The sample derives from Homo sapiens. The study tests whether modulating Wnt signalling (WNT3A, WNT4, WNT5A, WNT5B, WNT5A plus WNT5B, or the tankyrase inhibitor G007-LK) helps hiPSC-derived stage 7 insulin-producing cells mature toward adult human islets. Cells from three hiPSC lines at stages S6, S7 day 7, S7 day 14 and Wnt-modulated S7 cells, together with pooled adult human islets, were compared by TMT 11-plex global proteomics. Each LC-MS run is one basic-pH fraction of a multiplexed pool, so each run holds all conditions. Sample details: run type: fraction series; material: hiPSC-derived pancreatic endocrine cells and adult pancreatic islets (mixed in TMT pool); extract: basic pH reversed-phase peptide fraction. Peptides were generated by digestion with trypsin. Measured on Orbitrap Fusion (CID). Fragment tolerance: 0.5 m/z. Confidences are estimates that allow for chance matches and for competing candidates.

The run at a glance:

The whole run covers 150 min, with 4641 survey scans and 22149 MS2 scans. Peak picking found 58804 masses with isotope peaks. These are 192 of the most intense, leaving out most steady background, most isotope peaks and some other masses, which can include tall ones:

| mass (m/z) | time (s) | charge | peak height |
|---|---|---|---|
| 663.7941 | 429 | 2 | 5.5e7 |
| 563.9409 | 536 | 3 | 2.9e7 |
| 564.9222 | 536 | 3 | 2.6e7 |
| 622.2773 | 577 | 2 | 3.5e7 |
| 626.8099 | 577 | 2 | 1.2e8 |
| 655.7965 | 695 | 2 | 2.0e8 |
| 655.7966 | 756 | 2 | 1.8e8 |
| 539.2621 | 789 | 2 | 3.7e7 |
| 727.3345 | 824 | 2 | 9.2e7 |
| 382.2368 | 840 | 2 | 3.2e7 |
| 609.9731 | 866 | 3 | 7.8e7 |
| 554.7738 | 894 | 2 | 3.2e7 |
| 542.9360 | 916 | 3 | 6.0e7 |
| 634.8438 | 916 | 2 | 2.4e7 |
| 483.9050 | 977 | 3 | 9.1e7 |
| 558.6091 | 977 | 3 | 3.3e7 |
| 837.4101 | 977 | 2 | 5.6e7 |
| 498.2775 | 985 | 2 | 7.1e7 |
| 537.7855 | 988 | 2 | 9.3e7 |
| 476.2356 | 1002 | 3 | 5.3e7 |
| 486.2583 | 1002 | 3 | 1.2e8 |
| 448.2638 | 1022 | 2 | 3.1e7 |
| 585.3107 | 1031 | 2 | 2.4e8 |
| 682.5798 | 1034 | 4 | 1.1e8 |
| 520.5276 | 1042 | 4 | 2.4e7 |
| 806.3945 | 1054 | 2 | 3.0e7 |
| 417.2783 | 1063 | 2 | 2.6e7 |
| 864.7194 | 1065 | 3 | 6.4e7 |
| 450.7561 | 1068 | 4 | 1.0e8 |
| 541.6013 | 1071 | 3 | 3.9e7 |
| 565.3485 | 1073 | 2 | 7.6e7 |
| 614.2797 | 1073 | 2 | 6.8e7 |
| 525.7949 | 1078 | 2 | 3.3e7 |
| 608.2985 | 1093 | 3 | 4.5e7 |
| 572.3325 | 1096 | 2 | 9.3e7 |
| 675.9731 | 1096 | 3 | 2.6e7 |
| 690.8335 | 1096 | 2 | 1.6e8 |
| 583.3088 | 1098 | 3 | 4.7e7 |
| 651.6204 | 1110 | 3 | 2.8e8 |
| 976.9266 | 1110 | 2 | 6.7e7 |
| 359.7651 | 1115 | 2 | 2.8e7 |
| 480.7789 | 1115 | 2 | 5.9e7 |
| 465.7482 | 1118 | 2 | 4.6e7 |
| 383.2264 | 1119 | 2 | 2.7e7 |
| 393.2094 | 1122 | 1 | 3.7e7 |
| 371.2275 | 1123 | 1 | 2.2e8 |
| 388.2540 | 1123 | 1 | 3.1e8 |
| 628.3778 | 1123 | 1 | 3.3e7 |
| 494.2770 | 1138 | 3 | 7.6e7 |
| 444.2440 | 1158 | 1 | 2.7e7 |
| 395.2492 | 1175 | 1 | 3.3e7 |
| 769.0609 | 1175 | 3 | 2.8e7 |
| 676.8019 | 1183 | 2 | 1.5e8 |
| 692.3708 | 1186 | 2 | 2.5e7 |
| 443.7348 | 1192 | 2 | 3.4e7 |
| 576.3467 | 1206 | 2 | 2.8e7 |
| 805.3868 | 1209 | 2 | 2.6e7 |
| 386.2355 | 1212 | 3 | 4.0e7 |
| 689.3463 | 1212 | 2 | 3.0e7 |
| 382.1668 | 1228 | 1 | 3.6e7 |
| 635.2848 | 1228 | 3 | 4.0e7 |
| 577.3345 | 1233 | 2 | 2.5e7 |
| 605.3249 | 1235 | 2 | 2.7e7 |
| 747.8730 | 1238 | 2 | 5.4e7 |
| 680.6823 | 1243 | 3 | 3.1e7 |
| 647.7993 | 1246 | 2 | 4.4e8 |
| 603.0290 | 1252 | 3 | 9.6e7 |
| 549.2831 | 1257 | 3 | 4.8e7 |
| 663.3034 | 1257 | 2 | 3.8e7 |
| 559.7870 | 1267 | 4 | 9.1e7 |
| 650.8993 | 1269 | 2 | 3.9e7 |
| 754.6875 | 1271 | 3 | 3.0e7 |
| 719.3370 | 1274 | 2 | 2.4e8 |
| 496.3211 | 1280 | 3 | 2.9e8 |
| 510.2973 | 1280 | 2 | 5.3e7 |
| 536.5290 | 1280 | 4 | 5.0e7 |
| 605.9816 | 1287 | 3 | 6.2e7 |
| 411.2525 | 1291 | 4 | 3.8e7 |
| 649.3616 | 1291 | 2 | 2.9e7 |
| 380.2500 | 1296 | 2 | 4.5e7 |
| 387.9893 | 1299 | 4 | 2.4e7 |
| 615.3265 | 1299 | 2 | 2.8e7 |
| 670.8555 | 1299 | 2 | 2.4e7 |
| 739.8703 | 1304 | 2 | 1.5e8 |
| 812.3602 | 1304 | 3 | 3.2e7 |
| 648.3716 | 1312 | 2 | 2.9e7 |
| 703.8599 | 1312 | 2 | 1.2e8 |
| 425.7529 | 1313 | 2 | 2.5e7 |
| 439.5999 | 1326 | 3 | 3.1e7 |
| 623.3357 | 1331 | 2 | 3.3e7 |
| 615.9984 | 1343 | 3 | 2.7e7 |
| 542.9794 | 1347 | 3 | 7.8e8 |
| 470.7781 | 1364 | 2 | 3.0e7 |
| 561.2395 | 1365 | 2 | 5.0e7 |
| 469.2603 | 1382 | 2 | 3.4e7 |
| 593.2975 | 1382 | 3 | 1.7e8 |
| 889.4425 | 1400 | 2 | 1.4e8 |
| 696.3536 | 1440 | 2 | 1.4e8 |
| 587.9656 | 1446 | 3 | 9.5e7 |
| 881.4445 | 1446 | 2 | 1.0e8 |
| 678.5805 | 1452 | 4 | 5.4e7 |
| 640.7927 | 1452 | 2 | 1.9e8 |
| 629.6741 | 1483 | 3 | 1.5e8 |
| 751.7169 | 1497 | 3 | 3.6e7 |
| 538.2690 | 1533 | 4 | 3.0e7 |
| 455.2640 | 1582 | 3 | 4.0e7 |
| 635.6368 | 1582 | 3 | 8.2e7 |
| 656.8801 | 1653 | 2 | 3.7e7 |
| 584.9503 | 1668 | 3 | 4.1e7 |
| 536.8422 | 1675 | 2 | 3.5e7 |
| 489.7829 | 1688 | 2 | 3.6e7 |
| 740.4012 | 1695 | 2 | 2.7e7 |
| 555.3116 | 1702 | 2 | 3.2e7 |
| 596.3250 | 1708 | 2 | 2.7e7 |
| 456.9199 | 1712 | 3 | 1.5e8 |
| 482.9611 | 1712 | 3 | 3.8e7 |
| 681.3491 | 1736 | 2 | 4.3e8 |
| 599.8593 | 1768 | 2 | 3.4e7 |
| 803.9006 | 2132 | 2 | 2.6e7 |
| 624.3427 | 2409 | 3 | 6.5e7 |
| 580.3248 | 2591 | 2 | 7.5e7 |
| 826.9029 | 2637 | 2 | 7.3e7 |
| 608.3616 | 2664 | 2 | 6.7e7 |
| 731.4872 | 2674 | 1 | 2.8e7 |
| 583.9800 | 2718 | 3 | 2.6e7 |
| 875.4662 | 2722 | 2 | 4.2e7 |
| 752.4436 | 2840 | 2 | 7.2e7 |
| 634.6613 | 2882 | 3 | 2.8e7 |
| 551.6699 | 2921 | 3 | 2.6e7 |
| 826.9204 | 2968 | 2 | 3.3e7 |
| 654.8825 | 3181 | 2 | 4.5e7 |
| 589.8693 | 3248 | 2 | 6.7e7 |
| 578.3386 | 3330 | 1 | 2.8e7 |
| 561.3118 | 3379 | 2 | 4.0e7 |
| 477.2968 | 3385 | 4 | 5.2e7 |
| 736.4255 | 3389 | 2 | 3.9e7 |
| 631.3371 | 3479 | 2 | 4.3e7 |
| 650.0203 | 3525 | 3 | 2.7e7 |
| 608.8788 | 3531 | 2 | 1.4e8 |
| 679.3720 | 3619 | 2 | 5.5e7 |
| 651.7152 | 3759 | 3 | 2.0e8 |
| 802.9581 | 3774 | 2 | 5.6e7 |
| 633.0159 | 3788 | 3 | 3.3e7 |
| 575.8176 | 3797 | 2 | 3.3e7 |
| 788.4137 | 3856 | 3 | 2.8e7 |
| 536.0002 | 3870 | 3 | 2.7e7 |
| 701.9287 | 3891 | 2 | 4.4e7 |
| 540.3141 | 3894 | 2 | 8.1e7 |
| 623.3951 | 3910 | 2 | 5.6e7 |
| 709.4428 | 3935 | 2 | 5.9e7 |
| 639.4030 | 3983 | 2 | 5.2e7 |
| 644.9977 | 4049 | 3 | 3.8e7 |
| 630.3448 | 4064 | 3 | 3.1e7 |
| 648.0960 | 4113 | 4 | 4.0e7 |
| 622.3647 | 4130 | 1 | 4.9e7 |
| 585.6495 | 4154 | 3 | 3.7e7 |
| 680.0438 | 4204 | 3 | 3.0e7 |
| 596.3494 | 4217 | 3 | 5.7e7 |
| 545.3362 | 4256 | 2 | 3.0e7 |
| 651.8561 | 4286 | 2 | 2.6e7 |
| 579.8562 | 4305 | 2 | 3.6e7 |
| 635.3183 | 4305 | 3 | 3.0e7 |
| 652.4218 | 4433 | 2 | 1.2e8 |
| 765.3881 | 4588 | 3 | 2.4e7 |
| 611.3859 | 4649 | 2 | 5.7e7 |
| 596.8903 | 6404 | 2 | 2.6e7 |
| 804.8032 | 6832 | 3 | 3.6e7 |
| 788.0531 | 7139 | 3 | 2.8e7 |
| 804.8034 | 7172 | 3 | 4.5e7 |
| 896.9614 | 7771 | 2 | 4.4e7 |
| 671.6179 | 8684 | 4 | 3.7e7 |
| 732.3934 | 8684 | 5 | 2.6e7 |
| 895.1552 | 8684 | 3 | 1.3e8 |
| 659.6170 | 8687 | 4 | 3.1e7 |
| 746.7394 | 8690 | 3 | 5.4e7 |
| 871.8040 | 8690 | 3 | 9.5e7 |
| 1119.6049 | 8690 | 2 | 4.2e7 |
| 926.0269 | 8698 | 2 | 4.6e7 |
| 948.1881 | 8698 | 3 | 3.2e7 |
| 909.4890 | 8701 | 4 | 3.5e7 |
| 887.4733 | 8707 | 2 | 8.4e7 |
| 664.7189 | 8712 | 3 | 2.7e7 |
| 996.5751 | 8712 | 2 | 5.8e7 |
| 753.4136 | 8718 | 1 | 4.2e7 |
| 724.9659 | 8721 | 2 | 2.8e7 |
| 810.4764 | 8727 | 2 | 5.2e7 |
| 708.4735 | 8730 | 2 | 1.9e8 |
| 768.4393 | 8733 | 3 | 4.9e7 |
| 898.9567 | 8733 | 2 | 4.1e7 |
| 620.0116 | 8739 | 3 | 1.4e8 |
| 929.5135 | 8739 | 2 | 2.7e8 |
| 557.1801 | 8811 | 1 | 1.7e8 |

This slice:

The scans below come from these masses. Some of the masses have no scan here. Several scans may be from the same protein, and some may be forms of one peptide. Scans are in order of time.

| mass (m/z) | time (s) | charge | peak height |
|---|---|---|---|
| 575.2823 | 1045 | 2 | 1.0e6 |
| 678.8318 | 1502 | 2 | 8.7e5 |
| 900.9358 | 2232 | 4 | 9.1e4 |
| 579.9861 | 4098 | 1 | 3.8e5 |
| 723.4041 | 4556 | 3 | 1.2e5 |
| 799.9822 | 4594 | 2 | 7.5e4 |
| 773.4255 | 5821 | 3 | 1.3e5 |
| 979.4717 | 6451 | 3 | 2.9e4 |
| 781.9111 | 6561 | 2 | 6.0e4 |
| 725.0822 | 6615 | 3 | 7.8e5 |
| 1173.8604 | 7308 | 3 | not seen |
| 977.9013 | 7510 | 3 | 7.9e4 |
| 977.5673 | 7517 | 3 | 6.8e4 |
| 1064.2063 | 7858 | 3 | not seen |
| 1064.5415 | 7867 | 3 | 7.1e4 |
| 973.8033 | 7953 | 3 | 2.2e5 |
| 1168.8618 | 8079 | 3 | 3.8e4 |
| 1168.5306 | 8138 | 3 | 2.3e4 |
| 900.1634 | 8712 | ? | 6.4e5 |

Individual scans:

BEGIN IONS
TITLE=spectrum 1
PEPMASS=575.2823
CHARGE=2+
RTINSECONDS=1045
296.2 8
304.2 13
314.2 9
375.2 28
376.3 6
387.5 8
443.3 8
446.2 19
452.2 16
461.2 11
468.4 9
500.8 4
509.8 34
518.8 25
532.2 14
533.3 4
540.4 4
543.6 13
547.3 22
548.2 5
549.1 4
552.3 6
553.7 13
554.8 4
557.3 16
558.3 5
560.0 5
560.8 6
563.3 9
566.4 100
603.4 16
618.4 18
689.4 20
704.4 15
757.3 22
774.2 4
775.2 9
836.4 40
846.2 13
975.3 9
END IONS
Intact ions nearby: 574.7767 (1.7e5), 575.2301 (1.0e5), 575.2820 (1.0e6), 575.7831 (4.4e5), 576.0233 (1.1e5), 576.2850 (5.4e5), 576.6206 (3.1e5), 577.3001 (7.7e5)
Peptide candidates:
1. (ac)-ATVM(ox)AATAAER (0.99)
Protein: Protein rogdi homolog (ROGDI, Q9GZN7)
Fragment assignments:
296.2: b3-18
304.2: y2
314.2: b3
375.2: y3
376.3: y3 M+1
443.3: b4-18
446.2: y4
461.2: b4
468.4: y9^2
509.8: y10-18^2
518.8: y10^2
532.2: b5
533.3: b5 M+1
547.3: y5
548.2: y5 M+1
566.4: prec-18^2
603.4: b6
618.4: y6
689.4: y7
704.4: b7
775.2: b8
836.4: y8
975.3: b10

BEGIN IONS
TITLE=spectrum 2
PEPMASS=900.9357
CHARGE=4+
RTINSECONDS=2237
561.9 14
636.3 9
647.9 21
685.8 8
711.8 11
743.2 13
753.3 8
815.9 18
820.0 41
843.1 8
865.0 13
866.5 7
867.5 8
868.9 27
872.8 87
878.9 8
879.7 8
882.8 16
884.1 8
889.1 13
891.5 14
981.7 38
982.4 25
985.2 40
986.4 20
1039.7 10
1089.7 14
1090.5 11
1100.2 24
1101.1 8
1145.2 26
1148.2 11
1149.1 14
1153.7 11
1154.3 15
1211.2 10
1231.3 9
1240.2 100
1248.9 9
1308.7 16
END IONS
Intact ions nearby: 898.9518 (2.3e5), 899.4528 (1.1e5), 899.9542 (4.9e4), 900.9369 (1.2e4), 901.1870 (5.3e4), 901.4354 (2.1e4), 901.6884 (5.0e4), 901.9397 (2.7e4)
Peptide candidates:
1. (tmt)-APSEEELHGDQTDFGQGSQSPQK(tmt)QEEQR (0.99)
Protein: Protein phosphatase Slingshot homolog 3 (SSH3, Q8TE77)
Fragment assignments:
561.9: b8^2
636.3: y8^2
647.9: b10^2
711.8: b11^2
743.2: b5
753.3: b12-18^2
815.9: y12^2
820.0: b13^2
872.8: y21^3
981.7: y15^2
985.2: b7
986.4: b7 M+1
1039.7: y16^2 or y25^3
1100.2: b26^3
1154.3: y18^2
1240.2: y20^2
1308.7: y21^2

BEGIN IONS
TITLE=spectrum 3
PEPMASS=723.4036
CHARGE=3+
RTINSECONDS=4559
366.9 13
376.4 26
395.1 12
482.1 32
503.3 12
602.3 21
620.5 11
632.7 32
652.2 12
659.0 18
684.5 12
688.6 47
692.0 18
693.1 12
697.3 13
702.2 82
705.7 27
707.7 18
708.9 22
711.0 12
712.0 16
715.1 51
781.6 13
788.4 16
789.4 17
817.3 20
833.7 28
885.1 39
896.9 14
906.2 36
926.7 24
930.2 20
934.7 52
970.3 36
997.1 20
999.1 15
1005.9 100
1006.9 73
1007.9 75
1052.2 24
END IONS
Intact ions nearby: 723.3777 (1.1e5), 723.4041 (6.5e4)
Peptide candidates:
1. (tmt)-SGESQVLFETEISRK(tmt) (0.99)
Protein: Heat shock 70 kDa protein 13 (HSPA13, P48723)
Fragment assignments:
366.9: y4^2
376.4: y1
503.3: b3
602.3: y3-17
817.3: b6
833.7: y12^2
896.9: b14^2
926.7: y14^2

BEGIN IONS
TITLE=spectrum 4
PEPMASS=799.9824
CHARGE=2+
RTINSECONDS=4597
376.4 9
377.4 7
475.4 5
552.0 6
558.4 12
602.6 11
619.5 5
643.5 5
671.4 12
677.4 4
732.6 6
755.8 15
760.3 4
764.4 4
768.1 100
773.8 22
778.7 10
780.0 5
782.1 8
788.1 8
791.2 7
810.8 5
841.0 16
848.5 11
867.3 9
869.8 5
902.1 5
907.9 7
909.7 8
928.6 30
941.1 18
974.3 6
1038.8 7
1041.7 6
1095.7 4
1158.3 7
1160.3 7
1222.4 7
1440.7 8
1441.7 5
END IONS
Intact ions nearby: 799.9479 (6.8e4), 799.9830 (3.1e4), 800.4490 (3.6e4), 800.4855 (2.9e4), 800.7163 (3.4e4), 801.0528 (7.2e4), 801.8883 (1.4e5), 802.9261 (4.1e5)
Peptide candidates:
1. (tmt)-EAQLPVIENK(tmt) (0.99)
Protein: Plasminogen (PLG, P00747)
Fragment assignments:
376.4: y1
558.4: b3
619.5: y3
643.5: a4
671.4: b4
732.6: y4
768.1: b5
791.2: prec-18^2
867.3: b6
928.6: y6
1041.7: y7

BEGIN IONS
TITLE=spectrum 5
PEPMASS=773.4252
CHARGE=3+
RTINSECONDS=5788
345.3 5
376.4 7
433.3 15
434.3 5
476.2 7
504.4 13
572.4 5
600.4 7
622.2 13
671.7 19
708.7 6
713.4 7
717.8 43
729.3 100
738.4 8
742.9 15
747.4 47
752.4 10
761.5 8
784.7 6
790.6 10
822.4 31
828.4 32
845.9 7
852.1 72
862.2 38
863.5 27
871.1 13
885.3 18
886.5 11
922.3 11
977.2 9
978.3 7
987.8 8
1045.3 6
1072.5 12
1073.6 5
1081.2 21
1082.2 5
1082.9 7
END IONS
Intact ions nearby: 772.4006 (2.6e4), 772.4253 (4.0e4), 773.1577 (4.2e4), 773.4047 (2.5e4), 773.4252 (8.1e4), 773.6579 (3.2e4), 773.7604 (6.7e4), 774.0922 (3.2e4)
Peptide candidates:
1. (tmt)-DLAALGDK(tmt)VN(deam)SLGETAER (0.90)
Protein: Spectrin alpha chain, non-erythrocytic 1 (SPTAN1, Q13813)
Fragment assignments:
476.2: y4
600.4: b4
622.2: b8^2
671.7: b9^2
713.4: b5
717.8: y11^2
729.3: b10^2
752.4: b6-18
862.2: y8
885.3: b7
886.5: y15-18^2
977.2: y9
978.3: y9 M+1
1072.5: b17^2

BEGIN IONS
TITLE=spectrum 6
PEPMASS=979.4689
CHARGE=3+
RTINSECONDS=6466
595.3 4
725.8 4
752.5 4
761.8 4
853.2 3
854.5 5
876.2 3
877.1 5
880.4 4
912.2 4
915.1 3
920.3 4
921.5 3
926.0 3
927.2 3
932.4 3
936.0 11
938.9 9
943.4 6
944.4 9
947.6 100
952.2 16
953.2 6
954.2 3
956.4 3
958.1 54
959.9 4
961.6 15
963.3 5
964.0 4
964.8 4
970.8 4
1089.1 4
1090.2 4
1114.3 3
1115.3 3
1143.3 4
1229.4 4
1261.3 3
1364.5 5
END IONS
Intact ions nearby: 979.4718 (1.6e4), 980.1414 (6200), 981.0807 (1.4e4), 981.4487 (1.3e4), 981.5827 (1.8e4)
Peptide candidates:
1. (tmt)-DAPN(deam)LIC(cam)TPHTAWYSEQASLEM(ox)R (0.20)
2. (tmt)-DAPNLIC(cam)TPHTAWYSEQASLEM(ox)R picked at isotope +1 (0.10)
3. (tmt)-DAPNLIC(cam)TP(ox)HTAWYSEQASLEMR picked at isotope +1 (0.05)
4. another sequence or form (0.65)
Protein: C-terminal-binding protein 2 (CTBP2, P56545), if the peptide is right
Fragment assignments (best match):
725.8: b11^2
936.0: b14^2
961.6: y8-18 or y16^2
1261.3: y21^2

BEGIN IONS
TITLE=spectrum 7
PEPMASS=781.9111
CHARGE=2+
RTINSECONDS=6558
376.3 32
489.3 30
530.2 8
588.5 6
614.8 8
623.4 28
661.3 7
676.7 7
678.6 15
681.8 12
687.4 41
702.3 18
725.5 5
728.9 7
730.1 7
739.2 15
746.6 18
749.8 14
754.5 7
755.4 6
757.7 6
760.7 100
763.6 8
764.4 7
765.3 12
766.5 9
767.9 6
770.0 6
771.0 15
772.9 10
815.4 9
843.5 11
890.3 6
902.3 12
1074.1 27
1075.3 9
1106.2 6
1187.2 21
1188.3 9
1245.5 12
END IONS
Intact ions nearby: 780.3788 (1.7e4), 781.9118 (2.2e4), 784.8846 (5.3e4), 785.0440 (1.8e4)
Peptide candidates:
1. (ac)-M(ox)QPDMSLNVIK(tmt) (0.99)
Protein: Receptor-interacting serine/threonine-protein kinase 1 (RIPK1, Q13546)
Fragment assignments:
376.3: y1
489.3: y2
530.2: b4
588.5: y3
623.4: y9^2
661.3: b5
687.4: y10^2
702.3: y4
730.1: b6-18
772.9: prec-18^2
815.4: y5
902.3: y6
1074.1: b9
1075.3: b9 M+1
1187.2: b10
1188.3: b10 M+1
1245.5: y9

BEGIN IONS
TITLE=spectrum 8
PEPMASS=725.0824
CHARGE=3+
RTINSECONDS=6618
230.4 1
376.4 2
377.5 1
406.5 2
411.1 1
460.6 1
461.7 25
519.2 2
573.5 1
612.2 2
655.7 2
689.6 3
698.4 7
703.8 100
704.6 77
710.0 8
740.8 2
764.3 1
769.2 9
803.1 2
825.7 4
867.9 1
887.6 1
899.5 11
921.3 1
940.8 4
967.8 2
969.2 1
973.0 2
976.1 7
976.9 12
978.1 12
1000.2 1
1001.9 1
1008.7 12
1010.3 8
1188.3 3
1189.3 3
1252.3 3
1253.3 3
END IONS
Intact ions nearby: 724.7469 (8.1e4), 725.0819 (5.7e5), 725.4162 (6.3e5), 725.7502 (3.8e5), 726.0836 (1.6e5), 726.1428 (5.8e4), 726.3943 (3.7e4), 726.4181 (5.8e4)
Peptide candidates:
1. (tmt)-M(ox)FIGGLSWDTSK(tmt)K(tmt) (0.99)
Protein: Heterogeneous nuclear ribonucleoprotein D-like (HNRNPDL, O14979)
Fragment assignments:
461.7: y4^2
519.2: y5^2
655.7: y7^2
769.2: y10^2
825.7: y11^2

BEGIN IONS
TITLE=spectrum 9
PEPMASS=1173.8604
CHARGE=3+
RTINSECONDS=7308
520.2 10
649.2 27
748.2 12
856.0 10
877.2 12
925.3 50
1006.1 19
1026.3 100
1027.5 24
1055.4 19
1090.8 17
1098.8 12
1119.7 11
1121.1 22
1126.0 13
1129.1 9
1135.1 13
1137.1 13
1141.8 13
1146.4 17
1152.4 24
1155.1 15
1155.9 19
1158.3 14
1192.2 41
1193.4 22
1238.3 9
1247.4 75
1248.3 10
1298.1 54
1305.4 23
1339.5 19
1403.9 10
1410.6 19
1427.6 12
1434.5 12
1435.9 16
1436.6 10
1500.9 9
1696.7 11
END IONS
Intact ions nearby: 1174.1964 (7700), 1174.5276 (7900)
Peptide candidates:
1. (tmt)-SISGSTYTPSEAGNELDM(ox)ELGEEEVEEESR (0.99)
Protein: Repressor of RNA polymerase III transcription MAF1 homolog (MAF1, Q9H063)
Fragment assignments:
520.2: y4
649.2: y5
748.2: y6
856.0: b15^2
877.2: y7
925.3: b7
1006.1: y8
1026.3: b8
1055.4: y18^2
1090.8: y19^2
1098.8: b19-18^2
1135.1: y9
1146.4: y20-18^2
1155.1: y20^2 or b20-18^2
1192.2: y10
1193.4: y10 M+1
1247.4: y22^2
1298.1: y23^2
1305.4: y11
1339.5: b11
1410.6: b12
1434.5: y12
1435.9: b25^2
1500.9: b26^2
1696.7: y14

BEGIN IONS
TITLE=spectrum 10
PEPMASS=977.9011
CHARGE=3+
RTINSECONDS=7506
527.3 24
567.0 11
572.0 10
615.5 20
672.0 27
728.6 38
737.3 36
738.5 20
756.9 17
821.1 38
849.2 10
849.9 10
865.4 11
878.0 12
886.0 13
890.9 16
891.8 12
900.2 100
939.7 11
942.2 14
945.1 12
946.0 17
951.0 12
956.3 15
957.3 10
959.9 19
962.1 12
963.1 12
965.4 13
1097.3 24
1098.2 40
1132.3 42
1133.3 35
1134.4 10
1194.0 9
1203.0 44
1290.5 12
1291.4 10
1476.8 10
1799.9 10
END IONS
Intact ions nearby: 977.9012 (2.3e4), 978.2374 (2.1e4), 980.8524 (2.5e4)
Peptide candidates:
1. (tmt)-K(tmt)LQGQESILGQGTPGLQPLPGTPR picked at isotope +1 (0.95)
Protein: Zinc finger protein 268 (ZNF268, Q14587)
Fragment assignments:
527.3: y5
567.0: y11^2
572.0: b6^2
615.5: b7^2
672.0: b8^2
728.6: b9^2
737.3: y7
756.9: b10^2
821.1: b11^2
849.9: b12^2
865.4: y8
886.0: y18-18^2
890.9: b13-18^2
900.2: b13^2
939.7: b14-18^2
959.9: y19^2
1097.3: b17^2
1132.3: y11
1133.3: y11 M+1
1194.0: b19-18^2 or b19-17^2
1203.0: b19^2
1290.5: y13
1291.4: y13 M+1

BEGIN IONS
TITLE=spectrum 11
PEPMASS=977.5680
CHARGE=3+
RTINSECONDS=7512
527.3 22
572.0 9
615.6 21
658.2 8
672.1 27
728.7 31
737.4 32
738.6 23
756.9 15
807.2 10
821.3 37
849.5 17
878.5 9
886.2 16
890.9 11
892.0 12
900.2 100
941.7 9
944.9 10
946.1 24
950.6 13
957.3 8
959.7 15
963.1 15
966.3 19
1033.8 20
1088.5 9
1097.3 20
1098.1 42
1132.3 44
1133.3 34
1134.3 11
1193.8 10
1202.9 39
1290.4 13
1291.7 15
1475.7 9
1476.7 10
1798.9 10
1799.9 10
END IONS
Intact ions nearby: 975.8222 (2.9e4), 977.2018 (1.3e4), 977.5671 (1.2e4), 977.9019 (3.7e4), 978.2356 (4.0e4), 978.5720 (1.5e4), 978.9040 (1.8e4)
Peptide candidates:
1. (tmt)-K(tmt)LQGQESILGQGTPGLQPLPGTPR (0.99)
Protein: Zinc finger protein 268 (ZNF268, Q14587)
Fragment assignments:
527.3: y5
572.0: b6^2
615.6: b7^2
672.1: b8^2
728.7: b9^2
737.4: y7
738.6: y15^2
756.9: b10^2
821.3: b11^2
849.5: b12^2
890.9: b13-18^2
900.2: b13^2
959.7: y19^2
1033.8: b16^2
1088.5: b17-18^2
1098.1: b17^2
1132.3: y11
1133.3: y11 M+1
1193.8: b19-18^2
1202.9: b19^2
1290.4: y13
1475.7: y15
1476.7: y15 M+1
1798.9: b13
1799.9: b13 M+1

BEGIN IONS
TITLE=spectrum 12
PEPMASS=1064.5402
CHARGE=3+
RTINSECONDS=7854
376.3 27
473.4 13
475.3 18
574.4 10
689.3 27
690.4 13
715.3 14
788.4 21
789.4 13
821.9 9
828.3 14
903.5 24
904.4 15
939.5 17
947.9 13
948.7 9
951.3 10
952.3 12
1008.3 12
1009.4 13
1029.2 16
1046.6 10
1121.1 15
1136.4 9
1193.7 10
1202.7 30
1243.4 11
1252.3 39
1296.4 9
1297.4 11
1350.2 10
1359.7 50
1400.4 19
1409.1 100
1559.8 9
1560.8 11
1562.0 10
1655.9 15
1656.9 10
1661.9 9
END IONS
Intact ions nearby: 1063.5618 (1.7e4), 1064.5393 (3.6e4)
Peptide candidates:
1. (tmt)-ADVNAQSSTGN(deam)TALTYAC(cam)AGGYVDVVK(tmt) (0.55)
2. (tmt)-ADVN(deam)AQSSTGNTALTYAC(cam)AGGYVDVVK(tmt) (0.15)
3. another sequence or form (0.30)
The site of the modification is ambiguous.
Protein: Ankyrin repeat domain-containing protein 17 (ANKRD17, O75179), if the peptide is right
Fragment assignments (best match):
376.3: y1
475.3: y2
574.4: y3
689.3: y4
690.4: y4 M+1
715.3: b13-18^2
788.4: y5
789.4: y5 M+1
828.3: b6
939.5: b17-18^2
951.3: y6
1008.3: y7 or y17-17^2
1121.1: b21^2
1136.4: y9
1193.7: b22-18^2
1202.7: b22^2
1252.3: b23^2
1296.4: y10
1350.2: b25-18^2
1409.1: b26^2
1560.8: b14
1661.9: b15

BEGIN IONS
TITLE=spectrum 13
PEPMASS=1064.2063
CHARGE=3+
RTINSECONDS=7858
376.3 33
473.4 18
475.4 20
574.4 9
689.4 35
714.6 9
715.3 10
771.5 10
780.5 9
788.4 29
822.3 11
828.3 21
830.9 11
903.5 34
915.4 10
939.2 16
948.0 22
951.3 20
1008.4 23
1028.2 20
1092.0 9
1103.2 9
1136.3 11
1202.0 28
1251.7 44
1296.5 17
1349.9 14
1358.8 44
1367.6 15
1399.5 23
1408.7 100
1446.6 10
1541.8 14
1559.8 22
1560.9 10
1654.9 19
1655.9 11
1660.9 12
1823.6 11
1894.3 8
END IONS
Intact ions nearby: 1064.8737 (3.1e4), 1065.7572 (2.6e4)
Peptide candidates:
1. (tmt)-ADVNAQSSTGNTALTYAC(cam)AGGYVDVVK(tmt) (0.99)
Protein: Ankyrin repeat domain-containing protein 17 (ANKRD17, O75179)
Fragment assignments:
376.3: y1
475.4: y2
574.4: y3
689.4: y4
771.5: b14-18^2 or y5-17
780.5: b14^2
788.4: y5
828.3: b6
830.9: b15^2
903.5: b16-18^2
915.4: b7
948.0: b17^2
951.3: y6
1008.4: y7
1028.2: b18^2
1092.0: b20^2
1136.3: y9
1202.0: b22^2
1251.7: b23^2
1296.5: y10
1358.8: b25^2
1367.6: y11
1408.7: b26^2
1446.6: b13
1559.8: b14
1560.9: b14 M+1
1660.9: b15
1823.6: b16

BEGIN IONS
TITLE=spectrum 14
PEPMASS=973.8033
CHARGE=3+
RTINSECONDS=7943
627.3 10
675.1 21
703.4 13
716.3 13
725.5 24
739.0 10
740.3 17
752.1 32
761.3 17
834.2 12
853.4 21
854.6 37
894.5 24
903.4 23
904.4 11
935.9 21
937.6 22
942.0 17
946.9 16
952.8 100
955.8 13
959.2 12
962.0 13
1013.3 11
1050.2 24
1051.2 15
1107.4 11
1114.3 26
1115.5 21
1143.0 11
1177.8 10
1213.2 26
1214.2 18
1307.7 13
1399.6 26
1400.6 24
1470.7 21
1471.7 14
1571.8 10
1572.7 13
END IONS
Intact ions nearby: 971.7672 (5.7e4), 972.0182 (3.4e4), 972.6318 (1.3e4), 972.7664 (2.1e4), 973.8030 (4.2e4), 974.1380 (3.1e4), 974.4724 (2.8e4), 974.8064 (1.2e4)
Peptide candidates:
1. (tmt)-DAPNLIC(cam)TPHTAWYSEQASLEMR (0.99)
Protein: C-terminal-binding protein 2 (CTBP2, P56545)
Fragment assignments:
627.3: b4
675.1: b10^2
716.3: b11-18^2
725.5: b11^2
740.3: b5
752.1: b12-18^2
761.3: b12^2
834.2: y7
853.4: b6
903.4: y15^2
935.9: b14^2
1013.3: b7
1050.2: y9
1051.2: y9 M+1
1107.4: b17^2
1114.3: b8
1143.0: b18^2
1213.2: y10
1214.2: y10 M+1
1307.7: b21^2
1399.6: y11
1400.6: y11 M+1
1470.7: y12
1471.7: y12 M+1
1571.8: y13

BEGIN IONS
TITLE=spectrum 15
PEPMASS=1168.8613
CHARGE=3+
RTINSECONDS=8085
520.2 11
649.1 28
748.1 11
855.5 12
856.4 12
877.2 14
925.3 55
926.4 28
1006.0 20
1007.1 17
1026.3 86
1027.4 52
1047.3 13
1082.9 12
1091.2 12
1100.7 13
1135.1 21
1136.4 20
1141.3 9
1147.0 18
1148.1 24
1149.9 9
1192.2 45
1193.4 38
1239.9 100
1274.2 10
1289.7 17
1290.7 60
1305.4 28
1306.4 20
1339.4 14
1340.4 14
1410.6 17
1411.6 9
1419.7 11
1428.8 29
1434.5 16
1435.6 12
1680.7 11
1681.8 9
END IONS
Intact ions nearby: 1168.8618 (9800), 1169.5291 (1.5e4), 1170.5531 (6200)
Peptide candidates:
1. (tmt)-SISGSTYTPSEAGNELDMELGEEEVEEESR picked at isotope +1 (0.35)
2. (tmt)-SISGSTYTPSEAGN(deam)ELDMELGEEEVEEESR (0.15)
3. another sequence or form (0.50)
Deamidation and a 13C precursor both add about 1 Da.
Protein: Repressor of RNA polymerase III transcription MAF1 homolog (MAF1, Q9H063), if the peptide is right
Fragment assignments (best match):
520.2: y4
649.1: y5
748.1: y6
855.5: b15^2
877.2: y7
925.3: b7
926.4: b7 M+1
1006.0: y8
1026.3: b8
1027.4: b8 M+1
1047.3: y18^2
1082.9: y19^2
1135.1: y9
1192.2: y10
1239.9: y22^2
1289.7: y23^2
1305.4: y11
1306.4: y11 M+1
1339.4: b11
1340.4: b11 M+1
1410.6: b12
1411.6: b12 M+1
1434.5: y12
1435.6: y12 M+1
1680.7: y14
1681.8: y14 M+1

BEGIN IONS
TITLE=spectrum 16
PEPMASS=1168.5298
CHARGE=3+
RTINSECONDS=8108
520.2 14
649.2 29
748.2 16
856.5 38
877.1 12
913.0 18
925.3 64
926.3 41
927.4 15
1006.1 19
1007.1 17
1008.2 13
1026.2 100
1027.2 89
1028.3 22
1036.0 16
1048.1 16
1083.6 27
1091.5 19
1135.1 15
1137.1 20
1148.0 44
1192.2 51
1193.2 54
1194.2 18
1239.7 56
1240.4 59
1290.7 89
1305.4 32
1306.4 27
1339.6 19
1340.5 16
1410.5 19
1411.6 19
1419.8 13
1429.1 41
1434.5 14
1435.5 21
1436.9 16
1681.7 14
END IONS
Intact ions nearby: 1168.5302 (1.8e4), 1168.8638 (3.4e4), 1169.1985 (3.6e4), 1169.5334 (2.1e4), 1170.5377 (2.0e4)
Compared with scan 9, this peptide measures about 15.99 Da lighter. The peaks in common include scan 9's y5, y6, y7, y8, y9, y10, y11 and y12. Moved by the same mass, divided by the ion's charge: scan 9's y22^2 to 1239.7.
Peptide candidates:
1. (tmt)-SISGSTYTPSEAGNELDMELGEEEVEEESR (0.90)
Protein: Repressor of RNA polymerase III transcription MAF1 homolog (MAF1, Q9H063)
Fragment assignments:
520.2: y4
649.2: y5
748.2: y6
877.1: y7
925.3: b7
926.3: b7 M+1
1006.1: y8
1026.2: b8 or b18-18^2
1135.1: y9
1148.0: y20^2 or b20-18^2
1192.2: y10
1239.7: y22^2
1240.4: b22-18^2
1305.4: y11
1306.4: y11 M+1
1339.6: b11
1340.5: b11 M+1
1410.5: b12
1411.6: b12 M+1
1434.5: y12

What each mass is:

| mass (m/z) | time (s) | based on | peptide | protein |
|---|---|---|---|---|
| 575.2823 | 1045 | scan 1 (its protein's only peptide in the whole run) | (ac)-ATVM(ox)AATAAER | ROGDI (rests on one peptide) |
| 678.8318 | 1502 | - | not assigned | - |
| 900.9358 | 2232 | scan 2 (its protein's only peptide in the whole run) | (tmt)-APSEEELHGDQTDFGQGSQSPQK(tmt)QEEQR | SSH3 (rests on one peptide) |
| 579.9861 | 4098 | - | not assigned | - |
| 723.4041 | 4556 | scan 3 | (tmt)-SGESQVLFETEISRK(tmt) | HSPA13 |
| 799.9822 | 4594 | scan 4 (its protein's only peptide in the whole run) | (tmt)-EAQLPVIENK(tmt) | PLG (rests on one peptide) |
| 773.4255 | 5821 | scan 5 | (tmt)-DLAALGDK(tmt)VN(deam)SLGETAER | SPTAN1 |
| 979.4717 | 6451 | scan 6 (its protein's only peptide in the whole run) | (tmt)-DAPN(deam)LIC(cam)TPHTAWYSEQASLEM(ox)R (only a guess) | CTBP2, if the peptide is right (rests on one peptide) |
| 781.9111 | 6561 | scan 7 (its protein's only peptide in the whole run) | (ac)-M(ox)QPDMSLNVIK(tmt) | RIPK1 (rests on one peptide) |
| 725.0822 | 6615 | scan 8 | (tmt)-M(ox)FIGGLSWDTSK(tmt)K(tmt) | HNRNPDL |
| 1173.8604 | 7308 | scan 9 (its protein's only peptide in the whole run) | (tmt)-SISGSTYTPSEAGNELDM(ox)ELGEEEVEEESR | MAF1 (rests on one peptide) |
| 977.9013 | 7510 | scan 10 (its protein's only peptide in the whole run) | (tmt)-K(tmt)LQGQESILGQGTPGLQPLPGTPR picked at isotope +1 | ZNF268 (rests on one peptide) |
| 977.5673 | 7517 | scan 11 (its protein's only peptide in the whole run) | (tmt)-K(tmt)LQGQESILGQGTPGLQPLPGTPR | ZNF268 (rests on one peptide) |
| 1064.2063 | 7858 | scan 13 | (tmt)-ADVNAQSSTGNTALTYAC(cam)AGGYVDVVK(tmt) | ANKRD17 |
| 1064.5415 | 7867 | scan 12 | (tmt)-ADVNAQSSTGN(deam)TALTYAC(cam)AGGYVDVVK(tmt) (uncertain) | ANKRD17, if the peptide is right |
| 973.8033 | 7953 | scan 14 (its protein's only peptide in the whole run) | (tmt)-DAPNLIC(cam)TPHTAWYSEQASLEMR | CTBP2 (rests on one peptide) |
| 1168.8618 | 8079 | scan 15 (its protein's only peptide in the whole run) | (tmt)-SISGSTYTPSEAGNELDMELGEEEVEEESR picked at isotope +1 (only a guess) | MAF1, if the peptide is right (rests on one peptide) |
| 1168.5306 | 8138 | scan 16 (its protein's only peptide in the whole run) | (tmt)-SISGSTYTPSEAGNELDMELGEEEVEEESR | MAF1 (rests on one peptide) |
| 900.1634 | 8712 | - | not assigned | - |